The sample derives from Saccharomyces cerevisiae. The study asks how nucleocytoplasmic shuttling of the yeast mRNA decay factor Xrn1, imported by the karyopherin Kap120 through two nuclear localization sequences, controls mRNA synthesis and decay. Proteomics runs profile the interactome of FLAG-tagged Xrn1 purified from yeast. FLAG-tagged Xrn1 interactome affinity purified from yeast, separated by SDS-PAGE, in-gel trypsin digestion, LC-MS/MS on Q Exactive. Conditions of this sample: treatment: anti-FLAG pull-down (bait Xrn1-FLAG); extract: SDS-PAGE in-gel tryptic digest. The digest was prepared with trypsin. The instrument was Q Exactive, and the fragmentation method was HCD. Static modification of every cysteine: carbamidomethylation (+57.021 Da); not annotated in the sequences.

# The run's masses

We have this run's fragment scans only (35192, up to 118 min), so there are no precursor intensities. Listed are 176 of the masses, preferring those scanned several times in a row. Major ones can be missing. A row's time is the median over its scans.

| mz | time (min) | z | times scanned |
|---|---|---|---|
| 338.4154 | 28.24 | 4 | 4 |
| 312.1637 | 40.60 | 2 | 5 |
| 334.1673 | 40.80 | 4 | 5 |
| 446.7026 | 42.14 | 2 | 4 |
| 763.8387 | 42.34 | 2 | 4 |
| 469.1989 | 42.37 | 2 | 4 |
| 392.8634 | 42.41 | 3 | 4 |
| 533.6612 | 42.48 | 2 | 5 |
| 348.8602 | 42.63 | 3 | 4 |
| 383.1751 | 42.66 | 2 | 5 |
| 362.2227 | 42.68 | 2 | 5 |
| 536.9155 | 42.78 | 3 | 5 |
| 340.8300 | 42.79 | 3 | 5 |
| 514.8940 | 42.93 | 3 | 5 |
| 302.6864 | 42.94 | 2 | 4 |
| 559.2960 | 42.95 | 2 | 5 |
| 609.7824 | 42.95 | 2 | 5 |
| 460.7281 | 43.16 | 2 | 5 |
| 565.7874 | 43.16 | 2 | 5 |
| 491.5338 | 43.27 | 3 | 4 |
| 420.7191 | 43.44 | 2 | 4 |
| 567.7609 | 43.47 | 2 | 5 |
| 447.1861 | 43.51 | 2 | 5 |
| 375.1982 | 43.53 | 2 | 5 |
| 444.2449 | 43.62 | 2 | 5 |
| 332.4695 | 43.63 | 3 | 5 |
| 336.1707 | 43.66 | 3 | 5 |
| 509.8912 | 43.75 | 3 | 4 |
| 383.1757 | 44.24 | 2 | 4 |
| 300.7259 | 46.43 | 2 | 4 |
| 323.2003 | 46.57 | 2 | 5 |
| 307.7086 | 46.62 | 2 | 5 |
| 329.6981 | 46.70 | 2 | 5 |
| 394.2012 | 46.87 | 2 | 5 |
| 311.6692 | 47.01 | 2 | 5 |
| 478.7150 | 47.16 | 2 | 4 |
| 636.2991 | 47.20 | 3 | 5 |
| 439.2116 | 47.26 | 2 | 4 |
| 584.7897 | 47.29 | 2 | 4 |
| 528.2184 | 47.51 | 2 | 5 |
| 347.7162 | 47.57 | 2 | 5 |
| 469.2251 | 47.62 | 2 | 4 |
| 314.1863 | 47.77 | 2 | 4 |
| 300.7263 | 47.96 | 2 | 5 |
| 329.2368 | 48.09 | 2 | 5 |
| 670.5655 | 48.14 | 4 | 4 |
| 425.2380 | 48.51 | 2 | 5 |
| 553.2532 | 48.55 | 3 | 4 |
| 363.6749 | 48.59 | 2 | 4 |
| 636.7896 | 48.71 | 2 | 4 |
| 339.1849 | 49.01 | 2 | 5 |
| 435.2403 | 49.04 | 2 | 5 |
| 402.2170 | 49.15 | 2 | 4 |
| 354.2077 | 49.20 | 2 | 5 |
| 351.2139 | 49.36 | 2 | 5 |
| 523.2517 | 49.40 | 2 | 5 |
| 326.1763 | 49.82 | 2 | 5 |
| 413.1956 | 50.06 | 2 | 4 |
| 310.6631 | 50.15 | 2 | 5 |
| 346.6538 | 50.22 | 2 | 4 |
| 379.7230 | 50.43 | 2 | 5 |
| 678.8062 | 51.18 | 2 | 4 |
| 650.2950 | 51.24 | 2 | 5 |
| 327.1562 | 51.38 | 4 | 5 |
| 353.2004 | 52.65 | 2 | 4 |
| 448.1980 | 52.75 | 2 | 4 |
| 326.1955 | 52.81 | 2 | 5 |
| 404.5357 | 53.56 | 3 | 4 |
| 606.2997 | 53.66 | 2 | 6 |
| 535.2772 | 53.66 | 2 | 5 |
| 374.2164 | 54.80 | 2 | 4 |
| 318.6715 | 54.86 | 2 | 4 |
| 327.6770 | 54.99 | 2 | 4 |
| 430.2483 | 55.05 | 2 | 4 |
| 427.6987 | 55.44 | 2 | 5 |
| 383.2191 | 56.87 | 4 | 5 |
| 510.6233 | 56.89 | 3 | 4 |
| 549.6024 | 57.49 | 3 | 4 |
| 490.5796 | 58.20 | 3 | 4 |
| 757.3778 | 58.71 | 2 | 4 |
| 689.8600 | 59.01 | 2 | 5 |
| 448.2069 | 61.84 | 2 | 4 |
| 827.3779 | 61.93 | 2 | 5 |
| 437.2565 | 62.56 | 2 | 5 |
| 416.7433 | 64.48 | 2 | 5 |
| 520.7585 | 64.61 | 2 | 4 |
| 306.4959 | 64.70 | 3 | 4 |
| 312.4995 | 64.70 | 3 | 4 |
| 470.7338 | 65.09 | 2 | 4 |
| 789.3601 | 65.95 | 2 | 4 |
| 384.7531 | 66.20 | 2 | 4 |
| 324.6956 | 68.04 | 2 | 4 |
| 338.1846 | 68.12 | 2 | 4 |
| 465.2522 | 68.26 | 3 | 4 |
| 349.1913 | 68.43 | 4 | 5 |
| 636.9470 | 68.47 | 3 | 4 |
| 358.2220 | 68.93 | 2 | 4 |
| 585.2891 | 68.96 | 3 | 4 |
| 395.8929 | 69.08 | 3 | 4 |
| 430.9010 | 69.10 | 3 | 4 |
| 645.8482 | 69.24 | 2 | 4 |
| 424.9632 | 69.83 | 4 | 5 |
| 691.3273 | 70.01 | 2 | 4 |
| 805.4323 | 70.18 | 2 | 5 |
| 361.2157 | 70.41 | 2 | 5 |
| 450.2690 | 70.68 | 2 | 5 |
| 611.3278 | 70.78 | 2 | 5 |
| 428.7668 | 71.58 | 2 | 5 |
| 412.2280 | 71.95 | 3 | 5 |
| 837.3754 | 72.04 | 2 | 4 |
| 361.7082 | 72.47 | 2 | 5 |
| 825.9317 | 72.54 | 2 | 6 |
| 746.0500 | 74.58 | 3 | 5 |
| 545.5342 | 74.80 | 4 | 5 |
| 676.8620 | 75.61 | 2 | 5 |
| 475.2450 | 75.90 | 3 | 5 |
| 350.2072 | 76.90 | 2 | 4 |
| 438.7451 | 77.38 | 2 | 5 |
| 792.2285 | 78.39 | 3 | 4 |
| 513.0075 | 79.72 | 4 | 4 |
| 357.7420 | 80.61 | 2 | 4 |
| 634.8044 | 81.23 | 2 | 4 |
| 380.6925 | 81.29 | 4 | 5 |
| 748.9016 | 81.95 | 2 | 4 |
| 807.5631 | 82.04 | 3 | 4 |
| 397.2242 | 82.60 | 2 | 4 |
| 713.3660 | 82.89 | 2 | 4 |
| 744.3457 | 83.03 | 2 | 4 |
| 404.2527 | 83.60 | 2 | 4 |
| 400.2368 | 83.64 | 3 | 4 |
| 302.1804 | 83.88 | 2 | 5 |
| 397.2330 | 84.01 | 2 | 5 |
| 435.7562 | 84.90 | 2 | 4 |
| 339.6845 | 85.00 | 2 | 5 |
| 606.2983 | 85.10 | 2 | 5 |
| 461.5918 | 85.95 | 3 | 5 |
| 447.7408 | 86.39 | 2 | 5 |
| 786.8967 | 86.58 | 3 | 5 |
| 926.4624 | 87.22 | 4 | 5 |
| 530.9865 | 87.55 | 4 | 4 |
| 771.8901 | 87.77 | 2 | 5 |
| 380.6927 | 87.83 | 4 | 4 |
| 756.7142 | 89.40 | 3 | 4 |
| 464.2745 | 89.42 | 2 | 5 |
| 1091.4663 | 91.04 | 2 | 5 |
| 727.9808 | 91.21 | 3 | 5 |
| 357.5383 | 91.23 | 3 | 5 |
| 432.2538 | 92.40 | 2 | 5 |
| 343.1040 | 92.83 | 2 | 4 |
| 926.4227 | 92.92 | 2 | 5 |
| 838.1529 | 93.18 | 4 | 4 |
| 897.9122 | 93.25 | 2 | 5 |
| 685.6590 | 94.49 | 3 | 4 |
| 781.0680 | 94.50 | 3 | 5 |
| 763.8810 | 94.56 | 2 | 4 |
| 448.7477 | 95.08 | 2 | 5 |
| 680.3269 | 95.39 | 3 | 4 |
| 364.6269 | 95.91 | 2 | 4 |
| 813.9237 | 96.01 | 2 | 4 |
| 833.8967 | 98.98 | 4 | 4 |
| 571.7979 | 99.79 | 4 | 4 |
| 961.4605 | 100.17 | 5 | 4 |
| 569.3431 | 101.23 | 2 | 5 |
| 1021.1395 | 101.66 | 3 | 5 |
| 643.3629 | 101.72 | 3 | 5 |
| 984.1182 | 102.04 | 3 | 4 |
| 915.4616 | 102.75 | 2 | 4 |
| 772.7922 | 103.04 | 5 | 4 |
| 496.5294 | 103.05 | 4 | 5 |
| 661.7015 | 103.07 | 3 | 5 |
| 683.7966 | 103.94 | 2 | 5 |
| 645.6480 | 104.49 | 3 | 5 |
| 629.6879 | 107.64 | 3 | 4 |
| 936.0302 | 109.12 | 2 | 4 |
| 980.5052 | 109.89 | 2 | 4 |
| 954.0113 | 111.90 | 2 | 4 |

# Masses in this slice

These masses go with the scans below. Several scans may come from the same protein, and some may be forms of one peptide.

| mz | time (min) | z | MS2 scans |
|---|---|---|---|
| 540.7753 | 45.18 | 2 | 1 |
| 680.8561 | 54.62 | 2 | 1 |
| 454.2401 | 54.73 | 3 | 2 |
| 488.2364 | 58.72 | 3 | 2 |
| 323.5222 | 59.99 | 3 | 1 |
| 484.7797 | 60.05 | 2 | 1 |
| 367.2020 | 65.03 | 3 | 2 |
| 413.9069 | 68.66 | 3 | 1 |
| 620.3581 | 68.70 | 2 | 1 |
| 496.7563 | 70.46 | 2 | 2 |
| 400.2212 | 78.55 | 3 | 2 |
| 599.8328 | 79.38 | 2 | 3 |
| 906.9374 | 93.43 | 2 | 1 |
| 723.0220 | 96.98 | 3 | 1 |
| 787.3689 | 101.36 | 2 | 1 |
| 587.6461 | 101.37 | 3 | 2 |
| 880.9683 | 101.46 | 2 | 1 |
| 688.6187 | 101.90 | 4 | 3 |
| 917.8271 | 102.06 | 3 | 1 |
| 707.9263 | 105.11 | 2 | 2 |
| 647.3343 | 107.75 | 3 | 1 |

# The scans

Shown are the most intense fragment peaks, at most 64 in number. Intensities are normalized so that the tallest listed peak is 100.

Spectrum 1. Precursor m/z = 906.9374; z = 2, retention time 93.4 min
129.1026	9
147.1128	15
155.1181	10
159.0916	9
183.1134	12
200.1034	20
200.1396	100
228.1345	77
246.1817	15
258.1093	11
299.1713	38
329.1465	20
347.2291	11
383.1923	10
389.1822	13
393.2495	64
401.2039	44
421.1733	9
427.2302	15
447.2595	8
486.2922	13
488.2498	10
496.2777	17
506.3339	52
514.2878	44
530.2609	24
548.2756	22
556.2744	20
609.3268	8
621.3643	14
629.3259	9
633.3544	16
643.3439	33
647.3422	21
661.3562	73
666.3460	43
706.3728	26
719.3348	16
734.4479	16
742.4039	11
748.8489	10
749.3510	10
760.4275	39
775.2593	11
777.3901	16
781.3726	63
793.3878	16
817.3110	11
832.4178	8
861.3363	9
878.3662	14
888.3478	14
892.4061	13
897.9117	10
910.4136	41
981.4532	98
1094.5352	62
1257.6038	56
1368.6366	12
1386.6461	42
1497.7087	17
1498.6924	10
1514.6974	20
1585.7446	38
Ion assignments: [(200.1396, "a2"), (981.4532, "y9"), (228.1345, "b2"), (781.3726, "y7"), (1094.5352, "y10"), (1257.6038, "y11"), (666.3460, "y6"), (1386.6461, "y12"), (910.4136, "y8"), (1585.7446, "y14"), (299.1713, "b3"), (329.1465, "AQE internal"), (1514.6974, "y13"), (200.1034, "AQ internal"), (556.2744, "b5"), (719.3348, "b6"), (147.1128, "y1"), (246.1817, "y2"), (427.2302, "b4"), (892.4061, "y8-H2O"), (1368.6366, "y12-H2O"), (347.2291, "y3"), (258.1093, "QE internal"), (749.3510, "y13-NH3^2"), (748.8489, "y13-H2O^2"), (421.1733, "QEY internal"), (129.1026, "y1-H2O"), (832.4178, "b7"), (609.3268, "y5")]
Ranked matches:
1) NIAQEYLAEN(+0.98)GFDTVK: 0.99

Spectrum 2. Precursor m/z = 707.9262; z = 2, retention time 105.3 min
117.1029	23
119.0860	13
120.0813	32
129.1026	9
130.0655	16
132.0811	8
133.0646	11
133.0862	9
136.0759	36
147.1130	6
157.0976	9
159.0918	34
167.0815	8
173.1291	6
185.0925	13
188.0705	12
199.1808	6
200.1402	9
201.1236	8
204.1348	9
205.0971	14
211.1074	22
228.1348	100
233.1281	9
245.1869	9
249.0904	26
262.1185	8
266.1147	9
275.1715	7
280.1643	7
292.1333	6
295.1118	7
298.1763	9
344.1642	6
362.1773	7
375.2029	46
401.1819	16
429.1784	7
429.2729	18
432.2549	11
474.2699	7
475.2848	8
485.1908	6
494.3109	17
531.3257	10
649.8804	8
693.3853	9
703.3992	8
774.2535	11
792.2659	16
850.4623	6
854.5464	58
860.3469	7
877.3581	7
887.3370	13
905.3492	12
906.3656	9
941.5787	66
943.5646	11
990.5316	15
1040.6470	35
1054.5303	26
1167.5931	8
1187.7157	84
Ion assignments: [(228.1348, "b2"), (1187.7157, "y11"), (941.5787, "y9"), (854.5464, "y8"), (375.2029, "b3"), (1040.6470, "y10"), (120.0813, "F immonium"), (211.1074, "b2-NH3"), (185.0925, "SP internal"), (432.2549, "y4"), (531.3257, "y5"), (157.0976, "SP-CO internal"), (200.1402, "a2"), (298.1763, "SPL internal"), (167.0815, "SP-H2O internal"), (649.8804, "y12-NH3^2"), (201.1236, "VT internal"), (474.2699, "b4"), (280.1643, "SPL-H2O internal"), (173.1291, "VT-CO internal")]
Ranked matches:
1) VQFVSPLIVVTGR: 0.99

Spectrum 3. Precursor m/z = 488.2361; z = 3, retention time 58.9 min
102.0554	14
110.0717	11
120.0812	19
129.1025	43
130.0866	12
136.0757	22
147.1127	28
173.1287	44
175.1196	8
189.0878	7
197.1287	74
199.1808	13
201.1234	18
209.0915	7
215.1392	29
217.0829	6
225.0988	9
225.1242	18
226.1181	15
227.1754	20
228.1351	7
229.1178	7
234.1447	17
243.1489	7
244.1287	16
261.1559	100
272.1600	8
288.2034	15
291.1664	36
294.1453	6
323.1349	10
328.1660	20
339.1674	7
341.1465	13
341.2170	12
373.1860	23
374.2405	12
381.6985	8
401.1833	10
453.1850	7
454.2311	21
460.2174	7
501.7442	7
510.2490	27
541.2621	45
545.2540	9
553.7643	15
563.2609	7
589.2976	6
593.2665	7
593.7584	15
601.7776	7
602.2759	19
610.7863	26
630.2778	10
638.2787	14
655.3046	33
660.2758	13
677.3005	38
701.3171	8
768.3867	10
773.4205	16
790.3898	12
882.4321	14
Ion assignments: [(541.2621, "y5"), (129.1025, "y1-H2O"), (677.3005, "b6-H2O"), (291.1664, "y3"), (655.3046, "y6"), (215.1392, "a2"), (147.1127, "y1"), (510.2490, "y9^2"), (610.7863, "y11^2"), (136.0757, "Y immonium"), (454.2311, "y4"), (602.2759, "y11-NH3^2"), (225.1242, "b2-H2O"), (234.1447, "y2"), (553.7643, "y10^2"), (638.2787, "y6-NH3"), (102.0554, "a1"), (882.4321, "y8"), (790.3898, "b7-H2O"), (130.0866, "y1-NH3"), (110.0717, "H immonium"), (768.3867, "y7"), (225.0988, "SH internal"), (545.2540, "y10-NH3^2"), (601.7776, "y11-H2O^2"), (339.1674, "b3-H2O"), (563.2609, "b5-H2O"), (228.1351, "LN internal"), (453.1850, "NSHN internal")]
Ranked matches:
1) ELNSHNINSYGSK: 0.99

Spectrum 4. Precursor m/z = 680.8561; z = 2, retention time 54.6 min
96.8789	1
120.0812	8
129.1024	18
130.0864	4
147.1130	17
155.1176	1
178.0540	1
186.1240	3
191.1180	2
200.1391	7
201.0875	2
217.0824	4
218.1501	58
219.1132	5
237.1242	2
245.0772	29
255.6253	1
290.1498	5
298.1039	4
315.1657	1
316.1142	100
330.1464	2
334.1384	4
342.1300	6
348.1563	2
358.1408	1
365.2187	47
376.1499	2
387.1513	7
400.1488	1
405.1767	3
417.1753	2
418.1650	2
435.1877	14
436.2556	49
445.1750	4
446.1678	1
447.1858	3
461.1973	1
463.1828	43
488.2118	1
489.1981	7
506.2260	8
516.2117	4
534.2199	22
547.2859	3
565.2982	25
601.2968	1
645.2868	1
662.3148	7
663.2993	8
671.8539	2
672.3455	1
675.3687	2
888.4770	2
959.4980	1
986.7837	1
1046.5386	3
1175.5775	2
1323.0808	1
Ion assignments: [(129.1024, "y1-H2O"), (147.1130, "y1"), (130.0864, "y1-NH3"), (186.1240, "b2"), (1046.5386, "y10"), (1175.5775, "y11"), (888.4770, "y8"), (675.3687, "y6"), (671.8539, "p-H2O^2"), (315.1657, "b3"), (672.3455, "p-NH3^2"), (959.4980, "y9")]
Ranked matches:
1) GKESANVAQESLK: 0.90

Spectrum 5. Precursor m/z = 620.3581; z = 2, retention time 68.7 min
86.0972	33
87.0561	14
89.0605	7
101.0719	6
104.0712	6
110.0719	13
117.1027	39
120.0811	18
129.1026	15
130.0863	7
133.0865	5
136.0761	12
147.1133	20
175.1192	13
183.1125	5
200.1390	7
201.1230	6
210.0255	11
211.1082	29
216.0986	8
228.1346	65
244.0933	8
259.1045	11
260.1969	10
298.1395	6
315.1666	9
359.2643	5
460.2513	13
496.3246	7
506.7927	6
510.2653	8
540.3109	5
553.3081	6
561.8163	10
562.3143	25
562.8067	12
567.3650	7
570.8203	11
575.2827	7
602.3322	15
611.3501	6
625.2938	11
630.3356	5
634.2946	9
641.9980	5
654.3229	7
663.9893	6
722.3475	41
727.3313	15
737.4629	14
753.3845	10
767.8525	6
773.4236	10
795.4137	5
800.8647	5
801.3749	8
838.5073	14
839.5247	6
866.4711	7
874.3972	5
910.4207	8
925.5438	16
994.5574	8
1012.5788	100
Ion assignments: [(1012.5788, "y10"), (228.1346, "b2"), (86.0972, "L/I immonium"), (211.1082, "b2-NH3"), (562.3143, "y11-NH3^2"), (147.1133, "y1"), (925.5438, "y9"), (129.1026, "y1-H2O"), (737.4629, "y7"), (838.5073, "y8"), (110.0719, "H immonium"), (570.8203, "y11^2"), (561.8163, "y11-H2O^2"), (260.1969, "y2"), (315.1666, "b3"), (216.0986, "QS internal"), (994.5574, "y10-H2O"), (496.3246, "y4"), (200.1390, "a2"), (130.0863, "y1-NH3"), (567.3650, "y5"), (611.3501, "p-H2O^2"), (101.0719, "Q immonium"), (298.1395, "b3-NH3"), (506.7927, "y10^2"), (359.2643, "y3")]
Ranked matches:
1) VQSSTGLAHVLK: 0.99

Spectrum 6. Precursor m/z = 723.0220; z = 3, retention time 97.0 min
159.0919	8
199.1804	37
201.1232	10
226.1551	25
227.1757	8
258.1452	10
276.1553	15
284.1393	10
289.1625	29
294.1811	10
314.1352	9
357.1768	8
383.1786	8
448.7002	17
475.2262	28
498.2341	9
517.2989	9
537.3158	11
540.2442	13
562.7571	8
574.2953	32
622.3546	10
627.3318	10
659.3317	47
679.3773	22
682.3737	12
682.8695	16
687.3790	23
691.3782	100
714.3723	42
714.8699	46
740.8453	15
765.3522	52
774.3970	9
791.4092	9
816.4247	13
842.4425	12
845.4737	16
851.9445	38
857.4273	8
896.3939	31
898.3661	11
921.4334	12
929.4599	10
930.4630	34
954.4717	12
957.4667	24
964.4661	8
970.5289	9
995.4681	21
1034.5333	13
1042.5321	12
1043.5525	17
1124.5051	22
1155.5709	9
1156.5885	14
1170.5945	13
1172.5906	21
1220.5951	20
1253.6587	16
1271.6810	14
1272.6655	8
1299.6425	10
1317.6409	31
Ion assignments: [(765.3522, "b7"), (930.4630, "y8"), (574.2953, "y5"), (896.3939, "b8"), (289.1625, "y2"), (475.2262, "y4"), (687.3790, "y6"), (1124.5051, "b10"), (1172.5906, "y10"), (995.4681, "b9"), (1043.5525, "y9"), (448.7002, "b8^2"), (1253.6587, "y11-H2O"), (740.8453, "b13^2"), (540.2442, "b5"), (816.4247, "y7"), (627.3318, "y11-H2O^2"), (498.2341, "b9^2"), (1155.5709, "y10-NH3"), (357.1768, "ELN internal"), (383.1786, "b7^2"), (562.7571, "b10^2")]
Ranked matches:
1) HSLDSPQMVELNELVADNR: 0.99

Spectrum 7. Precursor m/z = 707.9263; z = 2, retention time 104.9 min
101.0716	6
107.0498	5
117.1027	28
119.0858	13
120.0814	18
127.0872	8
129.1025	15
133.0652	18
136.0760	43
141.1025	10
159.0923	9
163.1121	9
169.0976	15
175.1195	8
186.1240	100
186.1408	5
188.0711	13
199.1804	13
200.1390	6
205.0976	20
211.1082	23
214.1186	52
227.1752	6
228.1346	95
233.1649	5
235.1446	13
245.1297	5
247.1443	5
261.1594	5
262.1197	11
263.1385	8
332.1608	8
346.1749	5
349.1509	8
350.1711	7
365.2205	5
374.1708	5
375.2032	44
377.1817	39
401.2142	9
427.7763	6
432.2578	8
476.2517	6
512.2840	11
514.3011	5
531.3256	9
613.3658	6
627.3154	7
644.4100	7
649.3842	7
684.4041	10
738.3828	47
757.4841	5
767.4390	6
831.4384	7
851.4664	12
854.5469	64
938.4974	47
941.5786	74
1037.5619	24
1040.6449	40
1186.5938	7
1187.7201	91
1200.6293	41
Same precursor as scan 2 and at about the same time. Shared peaks include that scan's b2, b3, y4, y5, y8, y9, y10 and y11.
Ion assignments: [(228.1346, "b2"), (1187.7201, "y11"), (941.5786, "y9"), (854.5469, "y8"), (375.2032, "b3"), (1040.6449, "y10"), (211.1082, "b2-NH3"), (120.0814, "F immonium"), (199.1804, "LI-CO internal"), (531.3256, "y5"), (432.2578, "y4"), (175.1195, "y1"), (644.4100, "y6"), (649.3842, "y12-H2O^2"), (200.1390, "a2"), (227.1752, "LI internal"), (101.0716, "Q immonium"), (427.7763, "y8^2"), (514.3011, "y5-NH3"), (247.1443, "FV internal")]
Ranked matches:
1) VQFVSPLIVVTGR: 0.99
Looks chimeric with: NVYVSLPEFAFK, charge 2, m/z 707.38; its peaks: b2 214.1186, y3 365.2205, b3 377.1817, b4 476.2517, y4 512.2840, y6 738.3828, y7 851.4664, y8 938.4974, y9 1037.5619, y10 1200.6293

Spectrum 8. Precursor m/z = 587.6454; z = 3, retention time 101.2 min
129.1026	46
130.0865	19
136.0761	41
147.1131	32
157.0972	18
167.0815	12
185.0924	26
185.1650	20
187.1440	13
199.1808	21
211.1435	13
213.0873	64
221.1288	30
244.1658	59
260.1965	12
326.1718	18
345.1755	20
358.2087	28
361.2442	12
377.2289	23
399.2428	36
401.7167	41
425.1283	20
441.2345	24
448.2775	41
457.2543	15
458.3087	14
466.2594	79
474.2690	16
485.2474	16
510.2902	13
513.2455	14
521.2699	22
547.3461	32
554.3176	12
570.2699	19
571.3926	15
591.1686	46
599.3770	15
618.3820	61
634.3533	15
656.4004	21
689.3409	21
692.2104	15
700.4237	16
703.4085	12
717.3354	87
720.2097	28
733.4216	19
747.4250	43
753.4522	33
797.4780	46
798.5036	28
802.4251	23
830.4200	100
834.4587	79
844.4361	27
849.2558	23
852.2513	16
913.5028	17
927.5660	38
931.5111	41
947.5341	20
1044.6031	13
Ion assignments: [(830.4200, "b7"), (717.3354, "b6"), (834.4587, "y8"), (466.2594, "y9^2"), (618.3820, "y6"), (129.1026, "y1-H2O"), (747.4250, "y7"), (448.2775, "y4"), (931.5111, "y9"), (547.3461, "y5"), (147.1131, "y1"), (802.4251, "a7"), (689.3409, "a6"), (570.2699, "b5"), (130.0865, "y1-NH3"), (913.5028, "y9-H2O"), (457.2543, "y9-H2O^2"), (513.2455, "b4"), (1044.6031, "y10"), (260.1965, "y2"), (361.2442, "y3")]
Ranked matches:
1) LDFHGFLPSEAVSTLK: 0.99

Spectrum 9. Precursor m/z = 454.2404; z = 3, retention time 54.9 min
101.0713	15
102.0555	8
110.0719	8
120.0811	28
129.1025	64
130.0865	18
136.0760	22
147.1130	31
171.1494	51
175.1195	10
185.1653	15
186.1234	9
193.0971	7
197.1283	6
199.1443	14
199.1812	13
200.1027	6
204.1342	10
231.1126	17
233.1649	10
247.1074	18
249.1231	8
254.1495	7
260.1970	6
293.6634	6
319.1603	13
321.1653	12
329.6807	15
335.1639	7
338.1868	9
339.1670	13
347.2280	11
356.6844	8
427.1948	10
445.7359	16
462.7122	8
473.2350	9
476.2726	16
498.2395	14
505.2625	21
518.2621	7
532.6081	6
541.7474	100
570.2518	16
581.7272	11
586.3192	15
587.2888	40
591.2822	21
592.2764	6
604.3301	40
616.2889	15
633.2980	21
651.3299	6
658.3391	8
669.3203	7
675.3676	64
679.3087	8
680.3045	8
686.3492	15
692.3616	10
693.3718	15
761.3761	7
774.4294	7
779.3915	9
The same neutral mass as scan 4, at another charge and at about the same time. The peaks in common include that scan's b2, y1 and y6.
Ion assignments: [(129.1025, "y1-H2O"), (675.3676, "y6"), (604.3301, "y5"), (147.1130, "y1"), (130.0865, "y1-NH3"), (476.2726, "y4"), (570.2518, "b6-NH3"), (586.3192, "y5-H2O"), (686.3492, "b7"), (101.0713, "Q immonium"), (347.2280, "y3"), (338.1868, "y6^2"), (186.1234, "b2"), (473.2350, "b5"), (102.0555, "E immonium"), (658.3391, "y6-NH3"), (774.4294, "y7"), (669.3203, "b7-NH3"), (335.1639, "b7-NH3^2"), (260.1970, "y2"), (293.6634, "y5-H2O^2")]
Ranked matches:
1) GKESANVAQESLK: 0.99

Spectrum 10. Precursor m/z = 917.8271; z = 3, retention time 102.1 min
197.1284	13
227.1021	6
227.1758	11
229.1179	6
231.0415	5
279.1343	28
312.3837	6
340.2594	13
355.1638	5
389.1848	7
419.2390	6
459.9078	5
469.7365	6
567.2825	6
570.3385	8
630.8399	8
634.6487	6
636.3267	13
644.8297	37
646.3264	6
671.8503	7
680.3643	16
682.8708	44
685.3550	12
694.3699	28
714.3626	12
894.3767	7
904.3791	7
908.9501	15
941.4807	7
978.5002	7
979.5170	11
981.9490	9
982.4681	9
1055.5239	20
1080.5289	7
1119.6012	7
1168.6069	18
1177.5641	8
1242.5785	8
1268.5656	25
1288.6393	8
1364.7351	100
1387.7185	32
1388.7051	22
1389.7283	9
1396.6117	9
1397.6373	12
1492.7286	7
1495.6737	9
Ion assignments: [(1364.7351, "y11"), (682.8708, "y11^2"), (644.8297, "b12^2"), (1387.7185, "b13"), (694.3699, "b13^2"), (1055.5239, "y8"), (1168.6069, "y9"), (197.1284, "VP internal"), (636.3267, "b12-NH3^2"), (714.3626, "y5"), (685.3550, "b13-H2O^2"), (1288.6393, "b12"), (941.4807, "y7"), (567.2825, "y4"), (227.1021, "PE internal")]
Ranked matches:
1) LPLHDKETPEGAVPVINNLFQTYR: 0.90

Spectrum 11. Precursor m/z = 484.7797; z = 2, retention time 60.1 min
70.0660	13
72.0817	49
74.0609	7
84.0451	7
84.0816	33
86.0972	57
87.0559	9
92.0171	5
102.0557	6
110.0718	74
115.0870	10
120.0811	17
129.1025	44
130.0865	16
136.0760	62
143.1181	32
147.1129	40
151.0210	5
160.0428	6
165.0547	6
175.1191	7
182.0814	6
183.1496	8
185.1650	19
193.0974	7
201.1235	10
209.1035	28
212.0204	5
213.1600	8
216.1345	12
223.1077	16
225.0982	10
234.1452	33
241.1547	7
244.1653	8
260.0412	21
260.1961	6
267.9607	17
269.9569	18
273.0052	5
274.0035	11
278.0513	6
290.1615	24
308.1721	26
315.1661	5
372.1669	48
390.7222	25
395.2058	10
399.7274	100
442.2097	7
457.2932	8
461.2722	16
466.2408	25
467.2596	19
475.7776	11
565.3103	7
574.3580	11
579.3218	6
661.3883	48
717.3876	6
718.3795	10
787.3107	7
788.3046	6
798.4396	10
Ion assignments: [(399.7274, "y8^2"), (110.0718, "H immonium"), (86.0972, "L/I immonium"), (661.3883, "y7"), (129.1025, "y1-H2O"), (147.1129, "y1"), (234.1452, "y2"), (84.0816, "K-NH3 immonium"), (143.1181, "a2"), (308.1721, "b3"), (390.7222, "y8-H2O^2"), (290.1615, "b3-H2O"), (130.0865, "y1-NH3"), (461.2722, "y5"), (216.1345, "y2-H2O"), (475.7776, "p-H2O^2"), (574.3580, "y6"), (395.2058, "b4"), (225.0982, "HS internal"), (201.1235, "SI internal"), (565.3103, "b6"), (315.1661, "SIGG internal")]
Ranked matches:
1) GIHSIGGISK: 0.99

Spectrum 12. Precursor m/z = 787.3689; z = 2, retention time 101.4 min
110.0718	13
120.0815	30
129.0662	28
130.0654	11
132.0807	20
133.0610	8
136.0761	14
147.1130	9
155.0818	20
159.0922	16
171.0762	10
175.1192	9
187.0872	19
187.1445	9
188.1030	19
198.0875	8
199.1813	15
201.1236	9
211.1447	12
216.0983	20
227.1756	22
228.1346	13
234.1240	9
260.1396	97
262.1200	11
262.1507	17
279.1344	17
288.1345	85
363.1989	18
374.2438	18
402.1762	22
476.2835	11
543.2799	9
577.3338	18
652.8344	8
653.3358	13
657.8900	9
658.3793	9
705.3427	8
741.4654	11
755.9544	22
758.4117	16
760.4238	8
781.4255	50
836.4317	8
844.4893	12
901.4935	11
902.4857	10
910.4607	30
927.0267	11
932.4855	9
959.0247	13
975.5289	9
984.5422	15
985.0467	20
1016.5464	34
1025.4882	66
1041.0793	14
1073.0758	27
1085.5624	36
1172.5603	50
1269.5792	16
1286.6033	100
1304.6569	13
Ion assignments: [(1286.6033, "y11"), (260.1396, "a2"), (288.1345, "b2"), (1025.4882, "y9"), (1172.5603, "y10"), (781.4255, "y7"), (910.4607, "y8"), (120.0815, "F immonium"), (402.1762, "b3"), (363.1989, "y3"), (577.3338, "y5"), (262.1507, "y2"), (1269.5792, "y11-NH3"), (159.0922, "W immonium"), (476.2835, "y4"), (262.1200, "NF internal"), (175.1192, "y1"), (234.1240, "NF-CO internal")]
Ranked matches:
1) TWNFDEGFTLTSR: 0.99

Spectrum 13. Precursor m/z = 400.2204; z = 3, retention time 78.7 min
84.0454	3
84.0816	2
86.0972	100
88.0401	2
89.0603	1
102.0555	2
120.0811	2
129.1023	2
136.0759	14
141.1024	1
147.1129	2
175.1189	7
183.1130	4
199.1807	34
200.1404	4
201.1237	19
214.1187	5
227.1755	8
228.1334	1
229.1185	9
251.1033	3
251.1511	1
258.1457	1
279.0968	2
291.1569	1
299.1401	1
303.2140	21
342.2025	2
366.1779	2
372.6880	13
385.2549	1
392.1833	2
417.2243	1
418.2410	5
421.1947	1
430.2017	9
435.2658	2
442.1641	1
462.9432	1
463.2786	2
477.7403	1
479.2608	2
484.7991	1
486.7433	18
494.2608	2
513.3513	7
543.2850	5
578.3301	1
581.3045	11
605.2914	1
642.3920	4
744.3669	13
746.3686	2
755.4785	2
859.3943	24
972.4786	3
Ion assignments: [(86.0972, "L/I immonium"), (199.1807, "a2"), (859.3943, "y6"), (303.2140, "y2"), (201.1237, "LD-CO internal"), (486.7433, "y7^2"), (136.0759, "Y immonium"), (744.3669, "y5"), (372.6880, "y5^2"), (581.3045, "y4"), (430.2017, "y6^2"), (229.1185, "LD internal"), (227.1755, "b2"), (175.1189, "y1"), (543.2850, "y8^2"), (418.2410, "y3"), (251.1033, "DY-CO internal"), (972.4786, "y7"), (84.0816, "K-NH3 immonium"), (392.1833, "LDY internal"), (88.0401, "D immonium"), (279.0968, "DY internal"), (342.2025, "ILD internal"), (442.1641, "DYY internal"), (477.7403, "y7-H2O^2"), (291.1569, "y4^2"), (421.1947, "y6-H2O^2")]
Ranked matches:
1) IILDYYDKR: 0.99

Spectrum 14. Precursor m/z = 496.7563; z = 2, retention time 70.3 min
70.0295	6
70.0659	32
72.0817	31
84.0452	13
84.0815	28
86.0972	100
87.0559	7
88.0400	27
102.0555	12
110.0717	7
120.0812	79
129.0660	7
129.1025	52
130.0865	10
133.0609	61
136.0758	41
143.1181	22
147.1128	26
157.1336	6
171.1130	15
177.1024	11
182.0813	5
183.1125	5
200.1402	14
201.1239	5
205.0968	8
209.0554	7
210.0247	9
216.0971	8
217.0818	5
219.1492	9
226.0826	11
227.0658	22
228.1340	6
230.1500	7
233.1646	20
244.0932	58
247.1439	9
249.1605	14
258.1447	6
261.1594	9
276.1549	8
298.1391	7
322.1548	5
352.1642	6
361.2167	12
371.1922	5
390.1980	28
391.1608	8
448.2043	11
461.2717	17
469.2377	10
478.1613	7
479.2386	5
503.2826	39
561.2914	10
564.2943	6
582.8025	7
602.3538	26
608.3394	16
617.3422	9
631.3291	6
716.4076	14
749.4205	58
Ion assignments: [(86.0972, "L/I immonium"), (120.0812, "F immonium"), (244.0932, "b2"), (749.4205, "y6"), (129.1025, "y1-H2O"), (503.2826, "y4"), (72.0817, "V immonium"), (84.0815, "K-NH3 immonium"), (390.1980, "y3"), (88.0400, "a1"), (147.1128, "y1"), (602.3538, "y5"), (227.0658, "b2-NH3"), (200.1402, "IN-CO internal"), (84.0452, "E-H2O immonium"), (102.0555, "E immonium"), (226.0826, "b2-H2O"), (130.0865, "y1-NH3"), (219.1492, "FV-CO internal"), (247.1439, "FV internal"), (391.1608, "b3"), (216.0971, "a2"), (276.1549, "y2"), (87.0559, "N immonium"), (258.1447, "y2-H2O"), (228.1340, "IN internal")]
Ranked matches:
1) DQFVINEK: 0.99

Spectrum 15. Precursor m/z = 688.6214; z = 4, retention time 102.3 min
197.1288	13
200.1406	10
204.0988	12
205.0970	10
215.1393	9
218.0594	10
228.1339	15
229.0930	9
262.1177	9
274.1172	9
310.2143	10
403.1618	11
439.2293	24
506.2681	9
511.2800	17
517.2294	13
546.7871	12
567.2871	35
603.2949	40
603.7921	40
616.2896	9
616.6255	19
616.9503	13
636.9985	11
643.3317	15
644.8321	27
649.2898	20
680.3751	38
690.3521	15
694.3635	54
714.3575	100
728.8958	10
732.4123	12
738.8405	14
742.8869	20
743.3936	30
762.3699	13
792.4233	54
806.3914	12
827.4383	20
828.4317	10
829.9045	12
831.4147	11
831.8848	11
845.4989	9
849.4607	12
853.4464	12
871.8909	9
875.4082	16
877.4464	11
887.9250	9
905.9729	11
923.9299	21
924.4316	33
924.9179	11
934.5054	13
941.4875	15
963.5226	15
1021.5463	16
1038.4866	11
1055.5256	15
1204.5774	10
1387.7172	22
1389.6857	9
Same neutral mass as scan 10, at another charge and at about the same time. The peaks in common include that scan's b12^2, b13, b13^2, y4, y5, y7 and y8.
Ion assignments: [(714.3575, "y5"), (792.4233, "b15^2"), (694.3635, "b13^2"), (567.2871, "y4"), (743.3936, "b14^2 13C"), (644.8321, "b12^2"), (439.2293, "y3"), (1387.7172, "b13"), (827.4383, "y6"), (742.8869, "b14^2"), (1055.5256, "y8"), (941.4875, "y7"), (228.1339, "GAV internal"), (934.5054, "b8"), (732.4123, "y12^2"), (1038.4866, "y8-NH3"), (310.2143, "PVI internal")]
Ranked matches:
1) LPLHDKETPEGAVPVINNLFQTYR: 0.90

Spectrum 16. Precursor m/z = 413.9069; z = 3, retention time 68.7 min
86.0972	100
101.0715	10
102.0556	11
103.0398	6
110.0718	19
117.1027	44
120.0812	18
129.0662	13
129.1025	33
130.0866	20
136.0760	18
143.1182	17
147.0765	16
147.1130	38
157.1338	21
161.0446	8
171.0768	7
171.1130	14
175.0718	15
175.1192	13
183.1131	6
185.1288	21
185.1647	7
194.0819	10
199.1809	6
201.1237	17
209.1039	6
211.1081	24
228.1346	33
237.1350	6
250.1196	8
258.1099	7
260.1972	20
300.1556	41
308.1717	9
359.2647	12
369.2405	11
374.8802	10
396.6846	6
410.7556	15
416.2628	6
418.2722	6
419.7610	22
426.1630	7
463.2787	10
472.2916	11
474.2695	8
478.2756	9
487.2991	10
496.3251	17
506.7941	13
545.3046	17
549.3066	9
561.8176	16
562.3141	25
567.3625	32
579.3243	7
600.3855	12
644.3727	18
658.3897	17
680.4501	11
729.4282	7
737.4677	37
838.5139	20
Same neutral mass as scan 5, at another charge and at about the same time. Shared peaks include scan 5's y1, y2, y3, y4, y5, y7, y8 and y10^2.
Ion assignments: [(86.0972, "L/I immonium"), (147.1130, "y1"), (737.4677, "y7"), (129.1025, "y1-H2O"), (228.1346, "b2"), (567.3625, "y5"), (562.3141, "y11-NH3^2"), (211.1081, "b2-NH3"), (419.7610, "y8^2"), (185.1288, "LA internal"), (157.1338, "LA-CO internal"), (838.5139, "y8"), (130.0866, "y1-NH3"), (260.1972, "y2"), (110.0718, "H immonium"), (496.3251, "y4"), (143.1182, "GL-CO internal"), (561.8176, "y11-H2O^2"), (147.0765, "SS-CO internal"), (410.7556, "y8-H2O^2"), (175.0718, "SS internal"), (171.1130, "GL internal"), (506.7941, "y10^2"), (359.2647, "y3"), (369.2405, "y7^2"), (680.4501, "y6"), (463.2787, "y9^2"), (101.0715, "Q immonium"), (308.1717, "AHV internal"), (237.1350, "HV internal"), (209.1039, "AH internal")]
Ranked matches:
1) VQSSTGLAHVLK: 0.99

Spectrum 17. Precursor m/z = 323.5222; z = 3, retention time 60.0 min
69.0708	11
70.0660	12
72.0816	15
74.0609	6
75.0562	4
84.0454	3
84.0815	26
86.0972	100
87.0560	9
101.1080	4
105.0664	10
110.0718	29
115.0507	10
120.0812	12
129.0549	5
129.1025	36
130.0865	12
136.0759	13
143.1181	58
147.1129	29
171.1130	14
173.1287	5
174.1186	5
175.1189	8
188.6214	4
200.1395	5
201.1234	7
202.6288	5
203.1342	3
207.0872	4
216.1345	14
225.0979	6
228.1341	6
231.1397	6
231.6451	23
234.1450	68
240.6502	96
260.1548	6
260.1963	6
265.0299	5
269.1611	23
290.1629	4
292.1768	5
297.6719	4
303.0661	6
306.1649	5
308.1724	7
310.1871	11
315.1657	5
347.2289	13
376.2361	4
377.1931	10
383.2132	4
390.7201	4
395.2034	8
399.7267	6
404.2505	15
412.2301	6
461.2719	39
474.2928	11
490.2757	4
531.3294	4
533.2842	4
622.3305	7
The same neutral mass as scan 11, in a different charge state and at about the same time. The peaks in common include scan 11's b3, b4, y1, y2, y5 and y8^2.
Ion assignments: [(86.0972, "L/I immonium"), (234.1450, "y2"), (143.1181, "a2"), (461.2719, "y5"), (129.1025, "y1-H2O"), (147.1129, "y1"), (110.0718, "H immonium"), (84.0815, "K-NH3 immonium"), (404.2505, "y4"), (171.1130, "b2"), (216.1345, "y2-H2O"), (347.2289, "y3"), (130.0865, "y1-NH3"), (115.0507, "GG internal"), (377.1931, "b4-H2O"), (87.0560, "GG-CO internal"), (395.2034, "b4"), (308.1724, "b3"), (201.1234, "SI internal"), (622.3305, "b7"), (74.0609, "y1^2"), (225.0979, "HS internal"), (228.1341, "IGG internal"), (399.7267, "y8^2"), (231.1397, "y5^2"), (174.1186, "y3^2"), (202.6288, "y4^2"), (173.1287, "SI-CO internal"), (315.1657, "SIGG internal"), (101.1080, "K immonium"), (290.1629, "b3-H2O"), (207.0872, "HS-H2O internal"), (390.7201, "y8-H2O^2"), (490.2757, "b5-H2O")]
Ranked matches:
1) GIHSIGGISK: 0.99

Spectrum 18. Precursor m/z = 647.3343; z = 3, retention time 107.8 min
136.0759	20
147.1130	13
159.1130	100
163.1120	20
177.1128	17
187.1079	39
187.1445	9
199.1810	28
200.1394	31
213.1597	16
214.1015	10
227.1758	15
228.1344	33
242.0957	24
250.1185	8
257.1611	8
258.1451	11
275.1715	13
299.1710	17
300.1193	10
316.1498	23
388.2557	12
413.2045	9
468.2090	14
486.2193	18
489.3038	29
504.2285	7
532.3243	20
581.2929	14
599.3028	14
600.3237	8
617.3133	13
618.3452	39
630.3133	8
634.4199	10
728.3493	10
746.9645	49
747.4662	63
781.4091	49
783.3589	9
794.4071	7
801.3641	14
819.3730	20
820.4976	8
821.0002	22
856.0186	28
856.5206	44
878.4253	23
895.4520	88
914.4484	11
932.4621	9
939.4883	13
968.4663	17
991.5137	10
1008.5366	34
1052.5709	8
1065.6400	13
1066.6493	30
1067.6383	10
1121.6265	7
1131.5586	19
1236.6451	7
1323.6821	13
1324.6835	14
Ion assignments: [(159.1130, "a2"), (895.4520, "y7"), (781.4091, "y6"), (618.3452, "y5"), (187.1079, "b2"), (1008.5366, "y8"), (228.1344, "LN internal"), (200.1394, "LN-CO internal"), (489.3038, "y4"), (199.1810, "LL-CO internal"), (878.4253, "y7-NH3"), (316.1498, "b3"), (136.0759, "Y immonium"), (819.3730, "b8"), (486.2193, "b5-H2O"), (227.1758, "LL internal"), (801.3641, "b8-H2O"), (599.3028, "b6-H2O"), (1324.6835, "y11 13C"), (1323.6821, "y11"), (275.1715, "y2"), (617.3133, "b6"), (147.1130, "y1"), (388.2557, "y3"), (258.1451, "y2-NH3"), (914.4484, "b9-H2O"), (991.5137, "y8-NH3"), (932.4621, "b9"), (257.1611, "y2-H2O"), (504.2285, "b5"), (1121.6265, "y9"), (1236.6451, "y10")]
Ranked matches:
1) SVESTISDLLNYETLQK: 0.99

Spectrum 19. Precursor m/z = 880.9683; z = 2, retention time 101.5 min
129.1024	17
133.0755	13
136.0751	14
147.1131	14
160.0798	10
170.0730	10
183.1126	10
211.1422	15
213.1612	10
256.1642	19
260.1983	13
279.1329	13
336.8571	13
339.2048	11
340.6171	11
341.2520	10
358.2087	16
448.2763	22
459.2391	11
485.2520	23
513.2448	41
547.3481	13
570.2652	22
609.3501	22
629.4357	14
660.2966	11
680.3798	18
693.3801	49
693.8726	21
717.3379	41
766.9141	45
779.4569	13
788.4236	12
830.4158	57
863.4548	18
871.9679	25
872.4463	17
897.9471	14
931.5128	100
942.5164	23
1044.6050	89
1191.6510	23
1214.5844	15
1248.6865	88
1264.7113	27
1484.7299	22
The same neutral mass as scan 8, in a different charge state and at about the same time. The peaks in common include scan 8's b6, b7, y1, y2, y4, y5, y9 and y10.
Ion assignments: [(931.5128, "y9"), (1044.6050, "y10"), (1248.6865, "y12"), (830.4158, "b7"), (693.3801, "y13^2"), (766.9141, "y14^2"), (717.3379, "b6"), (513.2448, "b4"), (871.9679, "p-H2O^2"), (485.2520, "a4"), (1191.6510, "y11"), (570.2652, "b5"), (448.2763, "y4"), (872.4463, "p-NH3^2"), (129.1024, "y1-H2O"), (1214.5844, "b11"), (147.1131, "y1"), (260.1983, "y2"), (547.3481, "y5")]
Ranked matches:
1) LDFHGFLPSEAVSTLK: 0.99

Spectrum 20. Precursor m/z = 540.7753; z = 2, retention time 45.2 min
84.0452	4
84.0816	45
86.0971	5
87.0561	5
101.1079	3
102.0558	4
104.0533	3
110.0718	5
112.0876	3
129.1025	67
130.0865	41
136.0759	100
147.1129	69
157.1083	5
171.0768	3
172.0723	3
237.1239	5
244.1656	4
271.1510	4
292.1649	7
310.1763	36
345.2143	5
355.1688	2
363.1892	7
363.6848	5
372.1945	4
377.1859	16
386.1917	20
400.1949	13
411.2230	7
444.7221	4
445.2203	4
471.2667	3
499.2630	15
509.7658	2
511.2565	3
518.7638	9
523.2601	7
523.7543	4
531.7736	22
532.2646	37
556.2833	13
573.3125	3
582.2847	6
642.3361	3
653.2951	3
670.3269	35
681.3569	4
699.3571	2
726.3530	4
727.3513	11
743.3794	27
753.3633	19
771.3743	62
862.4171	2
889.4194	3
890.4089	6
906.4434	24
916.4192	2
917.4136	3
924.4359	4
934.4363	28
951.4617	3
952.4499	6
Ion assignments: [(136.0759, "Y immonium"), (147.1129, "y1"), (129.1025, "y1-H2O"), (771.3743, "b7"), (84.0816, "K-NH3 immonium"), (130.0865, "y1-NH3"), (532.2646, "p-NH3^2"), (310.1763, "y2"), (670.3269, "b6"), (934.4363, "b8"), (743.3794, "a7"), (906.4434, "a8"), (531.7736, "p-H2O^2"), (386.1917, "b7^2"), (753.3633, "b7-H2O"), (377.1859, "b7-H2O^2"), (499.2630, "b4"), (400.1949, "b3"), (556.2833, "b5"), (411.2230, "y3"), (292.1649, "y2-H2O"), (582.2847, "y5"), (87.0561, "N immonium"), (924.4359, "y8"), (102.0558, "E immonium"), (681.3569, "y6"), (84.0452, "E-H2O immonium"), (271.1510, "b2"), (917.4136, "b8-NH3"), (653.2951, "b6-NH3"), (642.3361, "a6"), (101.1079, "K immonium"), (172.0723, "GN internal"), (112.0876, "R-NH3 immonium"), (471.2667, "a4"), (916.4192, "b8-H2O")]
Ranked matches:
1) RNEVGNTYK: 0.99

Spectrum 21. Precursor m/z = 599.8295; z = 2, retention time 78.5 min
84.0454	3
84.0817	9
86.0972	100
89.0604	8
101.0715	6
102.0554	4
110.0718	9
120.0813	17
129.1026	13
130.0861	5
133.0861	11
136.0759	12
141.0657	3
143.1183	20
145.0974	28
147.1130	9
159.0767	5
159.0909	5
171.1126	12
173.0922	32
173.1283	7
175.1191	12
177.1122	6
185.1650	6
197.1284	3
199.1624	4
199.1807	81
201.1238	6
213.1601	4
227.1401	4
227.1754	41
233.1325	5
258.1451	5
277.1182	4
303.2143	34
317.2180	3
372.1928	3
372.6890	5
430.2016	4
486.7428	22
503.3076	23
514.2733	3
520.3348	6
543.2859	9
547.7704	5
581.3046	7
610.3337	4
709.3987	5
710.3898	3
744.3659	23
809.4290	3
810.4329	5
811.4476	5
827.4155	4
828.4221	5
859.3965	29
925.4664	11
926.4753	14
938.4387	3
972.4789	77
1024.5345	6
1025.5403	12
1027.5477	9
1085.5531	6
The same neutral mass as scan 13, in a different charge state and at about the same time. Recurring here: scan 13's y4, y5, y5^2, y6, y6^2, y7, y7^2 and y8^2.
Ion assignments: [(86.0972, "L/I immonium"), (199.1807, "a2"), (972.4789, "y7"), (227.1754, "b2"), (303.2143, "y2"), (859.3965, "y6"), (744.3659, "y5"), (486.7428, "y7^2"), (175.1191, "y1"), (136.0759, "Y immonium"), (543.2859, "y8^2"), (84.0817, "K-NH3 immonium"), (581.3046, "y4"), (1024.5345, "b8"), (1085.5531, "y8"), (372.6890, "y5^2"), (430.2016, "y6^2")]
Ranked matches:
1) IILDYYDKR: 0.99

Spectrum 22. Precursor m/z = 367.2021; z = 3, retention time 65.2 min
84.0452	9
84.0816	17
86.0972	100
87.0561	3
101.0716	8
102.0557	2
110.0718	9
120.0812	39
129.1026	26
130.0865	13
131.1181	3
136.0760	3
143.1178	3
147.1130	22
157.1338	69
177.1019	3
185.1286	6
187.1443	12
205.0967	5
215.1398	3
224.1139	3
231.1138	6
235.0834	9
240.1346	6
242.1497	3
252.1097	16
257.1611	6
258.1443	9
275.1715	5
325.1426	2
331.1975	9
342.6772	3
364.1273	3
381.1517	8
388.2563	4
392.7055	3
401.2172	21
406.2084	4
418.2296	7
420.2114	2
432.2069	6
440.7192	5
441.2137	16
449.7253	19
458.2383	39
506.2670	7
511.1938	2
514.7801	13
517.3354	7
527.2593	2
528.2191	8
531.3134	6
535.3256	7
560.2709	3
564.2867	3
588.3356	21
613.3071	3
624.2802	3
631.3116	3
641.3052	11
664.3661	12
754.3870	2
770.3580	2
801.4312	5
Ion assignments: [(86.0972, "L/I immonium"), (157.1338, "a2"), (120.0812, "F immonium"), (458.2383, "y7^2"), (129.1026, "y1-H2O"), (147.1130, "y1"), (401.2172, "y6^2"), (449.7253, "y7-NH3^2"), (84.0816, "K-NH3 immonium"), (252.1097, "NH internal"), (130.0865, "y1-NH3"), (514.7801, "y8^2"), (664.3661, "y5"), (258.1443, "y2-NH3"), (110.0718, "H immonium"), (84.0452, "E-H2O immonium"), (101.0716, "Q immonium"), (381.1517, "NHE internal"), (528.2191, "NHEF internal"), (535.3256, "y4"), (506.2670, "y8-NH3^2"), (185.1286, "b2"), (257.1611, "y2-H2O"), (801.4312, "y6"), (275.1715, "y2"), (388.2563, "y3"), (242.1497, "LQ internal"), (224.1139, "NH-CO internal"), (87.0561, "N immonium"), (392.7055, "y6-NH3^2"), (527.2593, "HEFL internal"), (102.0557, "E immonium")]
Ranked matches:
1) AINHEFLQK: 0.99

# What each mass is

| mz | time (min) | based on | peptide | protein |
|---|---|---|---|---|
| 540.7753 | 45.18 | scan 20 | RNEVGNTYK | CUE2 |
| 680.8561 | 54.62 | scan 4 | GKESANVAQESLK | CUE2 |
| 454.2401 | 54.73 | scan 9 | GKESANVAQESLK | CUE2 |
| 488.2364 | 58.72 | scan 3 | ELNSHNINSYGSK | CUE2 |
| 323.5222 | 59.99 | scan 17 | GIHSIGGISK | CUE2 |
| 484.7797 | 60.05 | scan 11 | GIHSIGGISK | CUE2 |
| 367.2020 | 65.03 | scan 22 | AINHEFLQK | CUE2 |
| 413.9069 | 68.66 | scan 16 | VQSSTGLAHVLK | CUE2 |
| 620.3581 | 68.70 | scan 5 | VQSSTGLAHVLK | CUE2 |
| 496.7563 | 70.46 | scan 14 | DQFVINEK | CUE2 |
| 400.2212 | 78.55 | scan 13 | IILDYYDKR | CUE2 |
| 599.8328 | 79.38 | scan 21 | IILDYYDKR | CUE2 |
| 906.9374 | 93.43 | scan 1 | NIAQEYLAEN(+0.98)GFDTVK | CUE2 |
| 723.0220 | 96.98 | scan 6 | HSLDSPQMVELNELVADNR | CUE2 |
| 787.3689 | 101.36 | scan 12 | TWNFDEGFTLTSR | CUE2 |
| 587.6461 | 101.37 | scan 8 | LDFHGFLPSEAVSTLK | CUE2 |
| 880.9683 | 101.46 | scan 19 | LDFHGFLPSEAVSTLK | CUE2 |
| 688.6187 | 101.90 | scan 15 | LPLHDKETPEGAVPVINNLFQTYR | CUE2 |
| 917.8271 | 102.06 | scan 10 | LPLHDKETPEGAVPVINNLFQTYR | CUE2 |
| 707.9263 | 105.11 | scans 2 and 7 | VQFVSPLIVVTGR | CUE2 |
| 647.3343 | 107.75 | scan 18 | SVESTISDLLNYETLQK | CUE2 |

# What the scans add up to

- Scans 1, 2, 3, 4, 5, 6, 7, 8, 9, 10, 11, 12, 13, 14, 15, 16, 17, 18, 19, 20, 21 and 22: 15 peptides of Endonuclease CUE2 (CUE2, P36075). These scans cover residues 77-101, 141-156, 161-169, 193-204, 206-218, 225-243, 247-255, 284-296, 314-362 and 377-412 of its 443 residues.